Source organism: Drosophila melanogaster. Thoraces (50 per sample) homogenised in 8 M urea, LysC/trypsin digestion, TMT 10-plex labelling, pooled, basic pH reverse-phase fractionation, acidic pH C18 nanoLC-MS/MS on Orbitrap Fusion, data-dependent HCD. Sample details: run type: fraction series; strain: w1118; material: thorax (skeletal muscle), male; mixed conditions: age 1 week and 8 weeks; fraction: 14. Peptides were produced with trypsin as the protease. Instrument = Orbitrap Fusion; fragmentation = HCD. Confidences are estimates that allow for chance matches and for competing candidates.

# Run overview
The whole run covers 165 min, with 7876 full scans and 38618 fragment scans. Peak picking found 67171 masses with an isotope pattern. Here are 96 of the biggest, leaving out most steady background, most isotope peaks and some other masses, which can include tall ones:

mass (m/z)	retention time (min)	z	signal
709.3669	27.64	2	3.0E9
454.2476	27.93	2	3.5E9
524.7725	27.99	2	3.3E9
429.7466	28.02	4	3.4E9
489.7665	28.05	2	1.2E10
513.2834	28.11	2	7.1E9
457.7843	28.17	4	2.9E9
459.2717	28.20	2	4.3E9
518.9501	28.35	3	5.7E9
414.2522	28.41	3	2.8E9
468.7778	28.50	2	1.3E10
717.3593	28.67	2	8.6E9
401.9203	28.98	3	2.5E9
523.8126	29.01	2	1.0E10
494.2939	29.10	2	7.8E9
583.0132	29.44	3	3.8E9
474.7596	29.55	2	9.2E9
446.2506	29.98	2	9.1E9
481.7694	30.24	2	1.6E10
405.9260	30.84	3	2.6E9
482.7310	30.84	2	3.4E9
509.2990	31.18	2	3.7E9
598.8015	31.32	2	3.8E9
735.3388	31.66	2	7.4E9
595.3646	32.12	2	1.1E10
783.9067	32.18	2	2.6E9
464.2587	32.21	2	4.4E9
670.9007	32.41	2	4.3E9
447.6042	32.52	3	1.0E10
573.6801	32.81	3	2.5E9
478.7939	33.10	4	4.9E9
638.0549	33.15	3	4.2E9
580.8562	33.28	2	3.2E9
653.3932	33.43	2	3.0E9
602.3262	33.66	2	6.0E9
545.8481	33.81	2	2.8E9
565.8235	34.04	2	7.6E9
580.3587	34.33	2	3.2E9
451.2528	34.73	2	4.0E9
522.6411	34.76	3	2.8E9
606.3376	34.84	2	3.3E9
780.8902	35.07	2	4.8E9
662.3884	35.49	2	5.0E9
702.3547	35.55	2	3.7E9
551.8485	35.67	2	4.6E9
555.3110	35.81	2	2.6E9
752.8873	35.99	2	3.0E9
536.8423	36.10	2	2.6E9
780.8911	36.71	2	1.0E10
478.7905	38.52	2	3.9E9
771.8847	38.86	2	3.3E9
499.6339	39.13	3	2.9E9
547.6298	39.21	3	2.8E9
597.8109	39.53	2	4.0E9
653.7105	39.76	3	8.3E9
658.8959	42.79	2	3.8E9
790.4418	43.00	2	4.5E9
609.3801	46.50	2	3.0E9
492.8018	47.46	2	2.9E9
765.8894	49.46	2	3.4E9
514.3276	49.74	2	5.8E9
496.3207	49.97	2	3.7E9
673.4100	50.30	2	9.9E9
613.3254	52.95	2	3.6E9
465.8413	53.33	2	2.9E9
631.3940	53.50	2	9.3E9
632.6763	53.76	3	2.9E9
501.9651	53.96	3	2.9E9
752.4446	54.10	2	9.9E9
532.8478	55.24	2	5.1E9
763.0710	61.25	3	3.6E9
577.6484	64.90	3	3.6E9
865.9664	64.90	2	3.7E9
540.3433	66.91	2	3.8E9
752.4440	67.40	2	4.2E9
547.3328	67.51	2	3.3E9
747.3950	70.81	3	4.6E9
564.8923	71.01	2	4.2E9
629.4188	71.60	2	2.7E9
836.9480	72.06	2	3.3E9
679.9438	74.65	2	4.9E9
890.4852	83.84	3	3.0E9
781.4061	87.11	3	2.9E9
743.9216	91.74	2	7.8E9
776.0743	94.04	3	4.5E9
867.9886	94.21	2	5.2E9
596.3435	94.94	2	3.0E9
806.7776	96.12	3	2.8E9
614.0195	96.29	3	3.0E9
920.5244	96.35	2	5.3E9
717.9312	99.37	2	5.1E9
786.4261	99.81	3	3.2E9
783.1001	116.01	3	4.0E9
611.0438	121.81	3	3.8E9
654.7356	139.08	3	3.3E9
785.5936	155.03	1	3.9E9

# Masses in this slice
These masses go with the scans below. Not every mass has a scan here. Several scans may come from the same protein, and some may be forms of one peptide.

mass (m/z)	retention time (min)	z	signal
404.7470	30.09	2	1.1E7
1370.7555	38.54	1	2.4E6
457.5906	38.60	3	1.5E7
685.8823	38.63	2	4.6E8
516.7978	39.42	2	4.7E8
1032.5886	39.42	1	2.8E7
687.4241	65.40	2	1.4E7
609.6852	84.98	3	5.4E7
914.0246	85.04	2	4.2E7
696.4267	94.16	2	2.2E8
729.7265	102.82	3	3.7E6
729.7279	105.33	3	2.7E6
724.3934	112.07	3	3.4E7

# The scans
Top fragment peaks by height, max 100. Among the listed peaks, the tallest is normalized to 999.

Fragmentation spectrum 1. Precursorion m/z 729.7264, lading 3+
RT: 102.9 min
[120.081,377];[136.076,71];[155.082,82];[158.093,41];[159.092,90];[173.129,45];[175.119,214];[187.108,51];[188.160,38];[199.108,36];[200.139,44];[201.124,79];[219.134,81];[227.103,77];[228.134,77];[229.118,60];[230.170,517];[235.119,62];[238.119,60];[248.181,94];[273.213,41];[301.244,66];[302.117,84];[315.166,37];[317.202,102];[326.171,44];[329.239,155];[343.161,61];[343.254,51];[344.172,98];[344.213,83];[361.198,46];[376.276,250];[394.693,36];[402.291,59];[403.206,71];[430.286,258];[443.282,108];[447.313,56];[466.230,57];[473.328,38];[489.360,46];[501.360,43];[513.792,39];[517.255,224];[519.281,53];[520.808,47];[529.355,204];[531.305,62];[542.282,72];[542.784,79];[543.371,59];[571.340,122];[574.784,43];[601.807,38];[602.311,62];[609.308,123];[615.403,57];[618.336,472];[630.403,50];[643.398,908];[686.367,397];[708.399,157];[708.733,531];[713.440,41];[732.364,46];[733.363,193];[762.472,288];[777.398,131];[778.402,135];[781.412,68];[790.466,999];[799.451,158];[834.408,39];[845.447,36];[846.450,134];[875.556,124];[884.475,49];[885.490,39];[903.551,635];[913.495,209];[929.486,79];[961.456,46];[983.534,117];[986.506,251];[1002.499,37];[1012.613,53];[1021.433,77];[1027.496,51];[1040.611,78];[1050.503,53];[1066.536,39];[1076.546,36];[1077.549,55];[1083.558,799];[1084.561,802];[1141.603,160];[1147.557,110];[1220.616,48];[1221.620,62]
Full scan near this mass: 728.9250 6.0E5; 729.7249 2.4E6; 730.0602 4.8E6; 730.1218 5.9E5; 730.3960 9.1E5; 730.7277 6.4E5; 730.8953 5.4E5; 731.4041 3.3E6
Shortlist:
* [TMT6plex]-VTVNFLHPGM[Oxidation]IDSGIWR (very strong)
Source protein: LD11952p (CG7675-RB, D0IQ98)
Fragment ions: 120.081 (immonium F) | 158.093 (y1-NH3) | 159.092 (immonium W) | 175.119 (y1) | 230.170 (whole tag) | 301.244 (a1) | 302.117 (int. PGM[Oxidation]) | 315.166 (int. TVN) | 329.239 (b1) | 344.172 (y2-NH3) | 361.198 (y2) | 402.291 (a2) | 430.286 (b2) | 501.360 (a3) | 520.808 (b7++) | 529.355 (b3) | 531.305 (y4) | 615.403 (a4) | 618.336 (y5) | 643.398 (b4) | 733.363 (y6) | 762.472 (a5) | 790.466 (b5) | 846.450 (y7) | 875.556 (a6) | 903.551 (b6) | 929.486 (y8-CH4SO) | 986.506 (y9-CH4SO) | 1012.613 (a7) | 1040.611 (b7) | 1050.503 (y9) | 1083.558 (y10-CH4SO) | 1084.561 (y10-CH4SO M+1) | 1147.557 (y10) | 1220.616 (y11-CH4SO) | 1221.620 (y11-CH4SO M+1)

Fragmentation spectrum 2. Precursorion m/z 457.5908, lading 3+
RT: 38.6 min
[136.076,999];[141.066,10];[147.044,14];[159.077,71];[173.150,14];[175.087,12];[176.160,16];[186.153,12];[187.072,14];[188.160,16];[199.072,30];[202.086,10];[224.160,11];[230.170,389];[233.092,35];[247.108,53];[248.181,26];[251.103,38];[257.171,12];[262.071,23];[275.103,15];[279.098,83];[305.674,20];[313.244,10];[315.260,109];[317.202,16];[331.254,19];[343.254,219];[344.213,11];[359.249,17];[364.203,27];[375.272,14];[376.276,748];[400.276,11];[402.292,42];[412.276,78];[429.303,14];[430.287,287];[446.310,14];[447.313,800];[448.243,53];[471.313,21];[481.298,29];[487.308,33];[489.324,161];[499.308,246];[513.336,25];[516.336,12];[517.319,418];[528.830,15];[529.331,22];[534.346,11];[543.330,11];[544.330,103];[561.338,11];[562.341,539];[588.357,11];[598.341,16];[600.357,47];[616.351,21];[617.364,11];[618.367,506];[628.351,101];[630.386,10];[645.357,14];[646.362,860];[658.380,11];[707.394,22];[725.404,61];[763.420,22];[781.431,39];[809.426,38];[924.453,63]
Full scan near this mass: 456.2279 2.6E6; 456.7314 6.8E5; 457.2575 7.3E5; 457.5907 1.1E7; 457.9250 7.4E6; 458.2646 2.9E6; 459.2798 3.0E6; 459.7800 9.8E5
Shortlist:
* [TMT6plex]-LSSEYDAK[TMT6plex] (very strong)
Source protein: Lamin Dm0 (Lam, P08928)
Fragment ions: 136.076 (immonium Y) | 159.077 (int. DA-CO) | 187.072 (int. DA) | 224.160 (y2++) | 230.170 (whole tag) | 251.103 (int. YD-CO) | 279.098 (int. YD) | 315.260 (a1) | 343.254 (b1) | 359.249 (y1-NH3) | 376.276 (y1) | 402.292 (a2) | 412.276 (b2-H2O) | 429.303 (y2-H2O) | 430.287 (b2) | 447.313 (y2) | 489.324 (a3) | 499.308 (b3-H2O) | 517.319 (b3) | 544.330 (y3-H2O) | 562.341 (y3) | 618.367 (a4) | 628.351 (b4-H2O) | 646.362 (b4) | 707.394 (y4-H2O) | 725.404 (y4) | 781.431 (a5) | 809.426 (b5) | 924.453 (b6)

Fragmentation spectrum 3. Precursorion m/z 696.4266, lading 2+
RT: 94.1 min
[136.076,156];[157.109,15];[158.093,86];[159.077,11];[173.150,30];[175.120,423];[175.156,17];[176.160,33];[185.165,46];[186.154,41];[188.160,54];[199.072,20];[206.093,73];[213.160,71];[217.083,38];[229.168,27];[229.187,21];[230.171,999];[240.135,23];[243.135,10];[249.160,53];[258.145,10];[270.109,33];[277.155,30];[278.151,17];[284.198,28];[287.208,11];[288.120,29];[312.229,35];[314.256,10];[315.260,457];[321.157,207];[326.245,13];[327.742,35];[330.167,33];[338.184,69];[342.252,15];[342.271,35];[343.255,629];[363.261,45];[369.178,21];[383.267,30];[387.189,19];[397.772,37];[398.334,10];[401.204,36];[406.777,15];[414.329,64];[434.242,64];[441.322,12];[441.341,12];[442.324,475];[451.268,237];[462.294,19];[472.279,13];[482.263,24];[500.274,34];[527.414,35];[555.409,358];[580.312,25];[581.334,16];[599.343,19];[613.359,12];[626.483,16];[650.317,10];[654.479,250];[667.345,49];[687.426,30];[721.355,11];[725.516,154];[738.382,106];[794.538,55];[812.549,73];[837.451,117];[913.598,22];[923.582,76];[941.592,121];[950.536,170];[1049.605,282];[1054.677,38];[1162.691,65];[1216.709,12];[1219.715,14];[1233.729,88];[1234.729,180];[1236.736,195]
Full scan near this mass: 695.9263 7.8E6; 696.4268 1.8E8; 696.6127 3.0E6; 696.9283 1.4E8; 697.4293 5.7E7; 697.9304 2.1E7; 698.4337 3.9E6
Shortlist:
* [TMT6plex]-IVIVASELYR (very strong)
Source protein: LD11952p (CG7675-RB, D0IQ98)
Fragment ions: 136.076 (immonium Y) | 157.109 (y1-H2O) | 158.093 (y1-NH3) | 159.077 (int. AS) | 175.120 (y1) | 185.165 (int. VI-CO) | 199.072 (int. SE-H2O) | 213.160 (int. VI) | 217.083 (int. SE) | 230.171 (whole tag) | 240.135 (int. VAS-H2O) | 243.135 (int. EL) | 249.160 (int. LY-CO) | 258.145 (int. VAS) | 270.109 (int. ASE-H2O) | 277.155 (int. LY) | 284.198 (int. IVA) | 288.120 (int. ASE) | 312.229 (int. VIV) | 315.260 (a1) | 321.157 (y2-NH3) | 330.167 (int. SEL) | 338.184 (y2) | 343.255 (b1) | 383.267 (int. VIVA) | 387.189 (int. VASE) | 401.204 (int. ASEL) | 414.329 (a2) | 434.242 (y3-NH3) | 442.324 (b2) | 451.268 (y3) | 527.414 (a3) | 555.409 (b3) | 580.312 (y4) | 626.483 (a4) | 650.317 (y5-NH3) | 654.479 (b4) | 667.345 (y5) | 687.426 (p-H2O++) | 721.355 (y6-NH3) | 725.516 (b5) | 738.382 (y6) | 794.538 (b6-H2O) | 812.549 (b6) | 837.451 (y7) | 913.598 (a7) | 923.582 (b7-H2O) | 941.592 (b7) | 950.536 (y8) | 1049.605 (y9) | 1054.677 (b8)

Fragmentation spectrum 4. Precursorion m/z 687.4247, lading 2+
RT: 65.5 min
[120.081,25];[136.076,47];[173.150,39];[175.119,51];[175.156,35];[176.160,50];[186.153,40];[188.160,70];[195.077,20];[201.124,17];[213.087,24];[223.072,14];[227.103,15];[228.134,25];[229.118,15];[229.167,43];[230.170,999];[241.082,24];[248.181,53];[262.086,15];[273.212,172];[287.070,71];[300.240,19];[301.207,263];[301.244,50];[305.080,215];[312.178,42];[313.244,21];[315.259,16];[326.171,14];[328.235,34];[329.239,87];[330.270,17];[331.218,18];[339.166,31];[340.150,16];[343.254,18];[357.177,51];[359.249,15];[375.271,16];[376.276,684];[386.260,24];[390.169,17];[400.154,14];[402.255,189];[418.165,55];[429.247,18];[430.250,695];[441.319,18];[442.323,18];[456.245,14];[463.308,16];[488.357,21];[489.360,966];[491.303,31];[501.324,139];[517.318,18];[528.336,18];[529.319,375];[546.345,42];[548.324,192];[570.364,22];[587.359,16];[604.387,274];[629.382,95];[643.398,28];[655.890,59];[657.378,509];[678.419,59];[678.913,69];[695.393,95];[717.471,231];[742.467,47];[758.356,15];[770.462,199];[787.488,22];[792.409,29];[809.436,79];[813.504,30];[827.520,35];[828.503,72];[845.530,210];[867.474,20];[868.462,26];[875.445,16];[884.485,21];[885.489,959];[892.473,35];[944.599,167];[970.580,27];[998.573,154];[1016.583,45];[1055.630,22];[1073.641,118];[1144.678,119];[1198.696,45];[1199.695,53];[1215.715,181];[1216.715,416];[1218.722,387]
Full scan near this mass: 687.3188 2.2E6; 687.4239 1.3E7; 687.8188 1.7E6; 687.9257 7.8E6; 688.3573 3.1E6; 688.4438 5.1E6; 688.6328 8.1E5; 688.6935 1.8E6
Shortlist:
* [TMT6plex]-AEVQLDIK[TMT6plex] (strong)
Fragment ions: 201.124 (int. EV-CO) | 228.134 (int. VQ) | 229.118 (int. EV) | 230.170 (whole tag) | 273.212 (a1) | 301.207 (b1) | 339.166 (int. EVQ-H2O) | 357.177 (int. EVQ) | 359.249 (y1-NH3) | 376.276 (y1) | 402.255 (a2) | 430.250 (b2) | 456.245 (int. VQLD) | 489.360 (y2) | 501.324 (a3) | 529.319 (b3) | 587.359 (y3-NH3) | 604.387 (y3) | 629.382 (a4) | 657.378 (b4) | 678.419 (p-H2O++) | 678.913 (p-NH3++) | 717.471 (y4) | 742.467 (a5) | 770.462 (b5) | 827.520 (y5-H2O) | 828.503 (y5-NH3) | 845.530 (y5) | 867.474 (b6-H2O) | 868.462 (b6-NH3) | 885.489 (b6) | 944.599 (y6) | 970.580 (a7) | 998.573 (b7) | 1055.630 (y7-H2O) | 1073.641 (y7)

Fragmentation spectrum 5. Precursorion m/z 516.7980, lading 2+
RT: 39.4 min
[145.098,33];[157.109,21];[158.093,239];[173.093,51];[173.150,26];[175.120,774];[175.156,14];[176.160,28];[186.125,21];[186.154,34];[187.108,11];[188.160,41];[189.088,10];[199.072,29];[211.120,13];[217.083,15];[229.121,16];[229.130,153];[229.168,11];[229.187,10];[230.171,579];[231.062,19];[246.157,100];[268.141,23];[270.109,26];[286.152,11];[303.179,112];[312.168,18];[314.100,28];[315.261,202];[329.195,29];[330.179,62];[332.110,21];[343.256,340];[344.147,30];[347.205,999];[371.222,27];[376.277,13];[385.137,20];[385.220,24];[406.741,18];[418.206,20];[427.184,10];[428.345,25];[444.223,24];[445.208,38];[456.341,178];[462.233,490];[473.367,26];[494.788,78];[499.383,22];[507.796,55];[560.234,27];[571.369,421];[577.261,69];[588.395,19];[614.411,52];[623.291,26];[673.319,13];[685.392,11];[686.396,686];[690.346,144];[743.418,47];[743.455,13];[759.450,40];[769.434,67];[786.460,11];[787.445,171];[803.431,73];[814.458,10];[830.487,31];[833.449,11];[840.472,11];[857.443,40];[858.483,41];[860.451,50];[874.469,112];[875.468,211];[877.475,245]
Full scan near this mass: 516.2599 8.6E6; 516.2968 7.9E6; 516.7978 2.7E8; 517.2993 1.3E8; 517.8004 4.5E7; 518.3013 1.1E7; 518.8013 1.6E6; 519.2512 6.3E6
Shortlist:
* [TMT6plex]-LLDDTAR (very strong)
Source protein: Lamin Dm0 (Lam, P08928)
Fragment ions: 145.098 (int. TA-CO) | 157.109 (y1-H2O) | 158.093 (y1-NH3) | 173.093 (int. TA) | 175.120 (y1) | 189.088 (int. DT-CO) | 199.072 (int. DT-H2O) | 217.083 (int. DT) | 229.121 (int. LD) | 229.130 (y2-NH3) | 230.171 (whole tag) | 231.062 (int. DD) | 246.157 (y2) | 314.100 (int. DDT-H2O) | 315.261 (a1) | 329.195 (y3-H2O) | 330.179 (y3-NH3) | 332.110 (int. DDT) | 343.256 (b1) | 344.147 (int. LDD) | 347.205 (y3) | 428.345 (a2) | 444.223 (y4-H2O) | 445.208 (y4-NH3) | 456.341 (b2) | 462.233 (y4) | 507.796 (p-H2O++) | 560.234 (y5-NH3) | 571.369 (b3) | 577.261 (y5) | 673.319 (y6-NH3) | 686.396 (b4) | 690.346 (y6) | 759.450 (a5) | 769.434 (b5-H2O) | 787.445 (b5) | 830.487 (a6) | 840.472 (b6-H2O) | 858.483 (b6)

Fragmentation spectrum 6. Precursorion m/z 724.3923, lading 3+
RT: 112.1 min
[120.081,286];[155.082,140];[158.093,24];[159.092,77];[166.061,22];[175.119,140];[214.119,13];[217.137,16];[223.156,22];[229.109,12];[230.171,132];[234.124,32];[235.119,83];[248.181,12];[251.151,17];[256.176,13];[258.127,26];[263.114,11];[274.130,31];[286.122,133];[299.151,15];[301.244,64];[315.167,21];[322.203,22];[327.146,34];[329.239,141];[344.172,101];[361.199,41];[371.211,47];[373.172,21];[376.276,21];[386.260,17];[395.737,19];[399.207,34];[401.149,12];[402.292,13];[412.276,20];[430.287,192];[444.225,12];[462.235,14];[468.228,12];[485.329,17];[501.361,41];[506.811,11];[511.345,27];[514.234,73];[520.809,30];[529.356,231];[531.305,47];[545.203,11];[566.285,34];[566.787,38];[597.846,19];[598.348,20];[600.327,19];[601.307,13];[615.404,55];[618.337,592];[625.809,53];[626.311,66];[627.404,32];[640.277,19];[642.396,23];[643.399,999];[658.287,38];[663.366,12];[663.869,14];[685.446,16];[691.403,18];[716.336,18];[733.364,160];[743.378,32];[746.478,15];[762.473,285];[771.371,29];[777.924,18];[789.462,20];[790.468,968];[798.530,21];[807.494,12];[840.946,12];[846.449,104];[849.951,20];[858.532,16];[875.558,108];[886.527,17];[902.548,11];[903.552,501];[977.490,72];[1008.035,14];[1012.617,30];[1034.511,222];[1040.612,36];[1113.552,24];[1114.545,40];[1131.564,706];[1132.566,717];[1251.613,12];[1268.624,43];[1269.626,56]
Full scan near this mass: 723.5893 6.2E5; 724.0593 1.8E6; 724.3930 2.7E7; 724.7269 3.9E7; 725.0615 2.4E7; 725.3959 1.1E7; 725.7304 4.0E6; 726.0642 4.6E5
Compared with scan 1, this peptide measures about 16.00 Da lighter. The peaks in common include that scan's b7, b7++, y1, y2, y4, y5, y6 and y7. Moved by the same mass: that scan's y9 to 1034.511, y10 to 1131.564.
Shortlist:
* [TMT6plex]-VTVNFLHPGMIDSGIWR (very strong)
Source protein: LD11952p (CG7675-RB, D0IQ98)
Fragment ions: 120.081 (immonium F) | 155.082 (int. PG) | 158.093 (y1-NH3) | 159.092 (immonium W) | 175.119 (y1) | 214.119 (int. VN) | 223.156 (int. LH-CO) | 230.171 (whole tag) | 235.119 (int. HP) | 251.151 (int. LH) | 286.122 (int. PGM) | 301.244 (a1) | 315.167 (int. TVN) | 329.239 (b1) | 344.172 (y2-NH3) | 361.199 (y2) | 373.172 (int. IDSG) | 399.207 (int. PGMI) | 402.292 (a2) | 412.276 (b2-H2O) | 430.287 (b2) | 444.225 (int. SGIW) | 462.235 (int. TVNF) | 501.361 (a3) | 511.345 (b3-H2O) | 514.234 (int. PGMID) | 520.809 (b7++) | 529.356 (b3) | 531.305 (y4) | 566.285 (y10++) | 566.787 (y10++ M+1) | 597.846 (b9++) | 598.348 (b9++ M+1) | 600.327 (y5-H2O) | 601.307 (y5-NH3) | 615.404 (a4) | 618.337 (y5) | 625.809 (y11-H2O++) | 626.311 (y11-H2O++ M+1) | 643.399 (b4) | 663.366 (b10++) | 663.869 (b10++ M+1) | 716.336 (y6-NH3) | 733.364 (y6) | 762.473 (a5) | 790.468 (b5) | 846.449 (y7) | 875.558 (a6) | 886.527 (b6-NH3) | 903.552 (b6) | 977.490 (y8) | 1012.617 (a7) | 1034.511 (y9) | 1040.612 (b7) | 1113.552 (y10-H2O) | 1114.545 (y10-NH3) | 1131.564 (y10) | 1132.566 (y10 M+1) | 1268.624 (y11) | 1269.626 (y11 M+1)

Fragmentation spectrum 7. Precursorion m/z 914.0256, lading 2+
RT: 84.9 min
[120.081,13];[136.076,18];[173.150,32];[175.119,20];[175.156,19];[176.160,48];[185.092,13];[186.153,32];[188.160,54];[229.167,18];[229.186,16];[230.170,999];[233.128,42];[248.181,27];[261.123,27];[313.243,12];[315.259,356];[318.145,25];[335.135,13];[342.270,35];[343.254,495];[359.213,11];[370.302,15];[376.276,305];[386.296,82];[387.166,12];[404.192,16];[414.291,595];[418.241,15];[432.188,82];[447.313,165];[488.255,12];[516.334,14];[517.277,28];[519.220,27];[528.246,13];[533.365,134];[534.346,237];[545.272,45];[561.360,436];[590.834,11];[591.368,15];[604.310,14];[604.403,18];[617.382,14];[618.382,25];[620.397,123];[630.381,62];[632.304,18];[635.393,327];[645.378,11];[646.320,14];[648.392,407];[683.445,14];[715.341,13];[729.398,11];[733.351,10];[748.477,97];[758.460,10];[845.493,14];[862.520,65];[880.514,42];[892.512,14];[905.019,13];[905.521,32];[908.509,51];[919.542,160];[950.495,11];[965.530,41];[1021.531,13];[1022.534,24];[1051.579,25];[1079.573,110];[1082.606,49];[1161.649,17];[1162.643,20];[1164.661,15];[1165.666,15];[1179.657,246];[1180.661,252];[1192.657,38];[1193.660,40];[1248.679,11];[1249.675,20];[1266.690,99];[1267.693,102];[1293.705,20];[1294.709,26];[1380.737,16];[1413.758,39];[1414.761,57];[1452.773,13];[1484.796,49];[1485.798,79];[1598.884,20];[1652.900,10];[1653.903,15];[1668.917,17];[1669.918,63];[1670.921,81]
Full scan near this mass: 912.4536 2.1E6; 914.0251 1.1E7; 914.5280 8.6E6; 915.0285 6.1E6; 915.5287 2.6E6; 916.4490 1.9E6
Shortlist:
* [TMT6plex]-IAFSPYGNITSAK[TMT6plex] (very strong)
Source protein: Polyadenylate-binding protein (pAbp, P21187)
Fragment ions: 120.081 (immonium F) | 136.076 (immonium Y) | 185.092 (int. SP) | 230.170 (whole tag) | 233.128 (int. PY-CO) | 261.123 (int. PY) | 315.259 (a1) | 318.145 (int. PYG) | 335.135 (int. YGN) | 343.254 (b1) | 376.276 (y1) | 386.296 (a2) | 414.291 (b2) | 432.188 (int. PYGN) | 447.313 (y2) | 516.334 (y3-H2O) | 533.365 (a3) | 534.346 (y3) | 545.272 (int. PYGNI) | 561.360 (b3) | 617.382 (y4-H2O) | 620.397 (a4) | 630.381 (b4-H2O) | 635.393 (y4) | 646.320 (int. PYGNIT) | 648.392 (b4) | 748.477 (y5) | 845.493 (y6-NH3) | 862.520 (y6) | 880.514 (a6) | 905.019 (p-H2O++) | 908.509 (b6) | 919.542 (y7) | 965.530 (b7) | 1051.579 (a8) | 1079.573 (b8) | 1082.606 (y8) | 1161.649 (y9-H2O) | 1162.643 (y9-H2O M+1) | 1164.661 (a9) | 1165.666 (a9 M+1) | 1179.657 (y9) | 1180.661 (y9 M+1) | 1192.657 (b9) | 1193.660 (b9 M+1) | 1248.679 (y10-H2O) | 1249.675 (y10-NH3) | 1266.690 (y10) | 1267.693 (y10 M+1) | 1293.705 (b10) | 1294.709 (b10 M+1) | 1380.737 (b11) | 1413.758 (y11) | 1414.761 (y11 M+1) | 1484.796 (y12) | 1485.798 (y12 M+1)

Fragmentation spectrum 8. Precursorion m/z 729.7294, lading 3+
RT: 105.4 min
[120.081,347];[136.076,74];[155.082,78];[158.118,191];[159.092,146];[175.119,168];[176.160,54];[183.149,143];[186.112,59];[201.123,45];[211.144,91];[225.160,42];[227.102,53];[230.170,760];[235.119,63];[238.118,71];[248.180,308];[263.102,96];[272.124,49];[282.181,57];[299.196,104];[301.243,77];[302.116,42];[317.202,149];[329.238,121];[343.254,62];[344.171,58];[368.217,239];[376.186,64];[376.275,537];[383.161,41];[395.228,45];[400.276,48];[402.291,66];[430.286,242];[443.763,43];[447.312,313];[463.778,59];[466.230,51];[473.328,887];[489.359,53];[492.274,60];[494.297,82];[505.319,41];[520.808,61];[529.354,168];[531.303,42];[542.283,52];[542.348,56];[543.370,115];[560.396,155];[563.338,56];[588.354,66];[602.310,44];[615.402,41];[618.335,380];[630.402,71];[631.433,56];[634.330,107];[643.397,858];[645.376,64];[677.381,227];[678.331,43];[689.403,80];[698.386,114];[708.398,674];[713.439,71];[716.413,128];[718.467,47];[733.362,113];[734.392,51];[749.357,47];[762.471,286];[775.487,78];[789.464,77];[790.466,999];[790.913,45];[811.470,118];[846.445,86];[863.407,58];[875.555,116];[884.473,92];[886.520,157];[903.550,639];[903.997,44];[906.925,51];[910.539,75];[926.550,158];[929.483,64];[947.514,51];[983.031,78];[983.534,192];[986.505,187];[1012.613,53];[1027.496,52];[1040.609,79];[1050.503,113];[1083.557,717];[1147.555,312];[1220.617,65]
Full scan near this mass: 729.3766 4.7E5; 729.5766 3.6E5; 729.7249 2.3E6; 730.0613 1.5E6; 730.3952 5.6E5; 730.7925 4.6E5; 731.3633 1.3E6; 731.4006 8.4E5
The same precursor as scan 1, but 2 min later. Shared peaks include scan 1's b7++, y1, y4, y5, y6, y7, y9 and y10.
Shortlist:
* [TMT6plex]-VTVNFLHPGM[Oxidation]IDSGIWR (strong)
Source protein: LD11952p (CG7675-RB, D0IQ98)
Fragment ions: 120.081 (immonium F) | 159.092 (immonium W) | 175.119 (y1) | 230.170 (whole tag) | 301.243 (a1) | 302.116 (int. PGM[Oxidation]) | 329.238 (b1) | 344.171 (y2-NH3) | 402.291 (a2) | 430.286 (b2) | 520.808 (b7++) | 529.354 (b3) | 531.303 (y4) | 615.402 (a4) | 618.335 (y5) | 643.397 (b4) | 733.362 (y6) | 762.471 (a5) | 790.466 (b5) | 846.445 (y7) | 875.555 (a6) | 886.520 (b6-NH3) | 903.550 (b6) | 929.483 (y8-CH4SO) | 986.505 (y9-CH4SO) | 1012.613 (a7) | 1040.609 (b7) | 1050.503 (y9) | 1083.557 (y10-CH4SO) | 1147.555 (y10) | 1220.617 (y11-CH4SO)

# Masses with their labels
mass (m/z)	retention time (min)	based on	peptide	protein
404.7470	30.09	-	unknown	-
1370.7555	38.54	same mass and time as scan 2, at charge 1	[TMT6plex]-LSSEYDAK[TMT6plex]	Lam
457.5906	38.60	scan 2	[TMT6plex]-LSSEYDAK[TMT6plex]	Lam
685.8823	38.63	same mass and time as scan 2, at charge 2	[TMT6plex]-LSSEYDAK[TMT6plex]	Lam
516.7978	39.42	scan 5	[TMT6plex]-LLDDTAR	Lam
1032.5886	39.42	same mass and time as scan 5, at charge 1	[TMT6plex]-LLDDTAR	Lam
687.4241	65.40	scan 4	[TMT6plex]-AEVQLDIK[TMT6plex]	-
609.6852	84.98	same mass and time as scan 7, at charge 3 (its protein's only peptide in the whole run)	[TMT6plex]-IAFSPYGNITSAK[TMT6plex]	pAbp (rests on one peptide)
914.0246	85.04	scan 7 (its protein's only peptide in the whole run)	[TMT6plex]-IAFSPYGNITSAK[TMT6plex]	pAbp (rests on one peptide)
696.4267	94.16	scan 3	[TMT6plex]-IVIVASELYR	LD11952p (D0IQ98)
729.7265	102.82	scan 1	[TMT6plex]-VTVNFLHPGM[Oxidation]IDSGIWR	LD11952p (D0IQ98)
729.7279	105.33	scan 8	[TMT6plex]-VTVNFLHPGM[Oxidation]IDSGIWR	LD11952p (D0IQ98)
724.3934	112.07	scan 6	[TMT6plex]-VTVNFLHPGMIDSGIWR	LD11952p (D0IQ98)

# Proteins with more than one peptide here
- Scans 1, 3, 6 and 8: 2 peptides of LD11952p (CG7675-RB, D0IQ98). These scans cover residues 218-227 and 271-287 of its 370 residues.
- Scans 2 and 5: 2 peptides of Lamin Dm0 (Lam, P08928). These scans cover residues 114-120 and 256-263 of its 622 residues.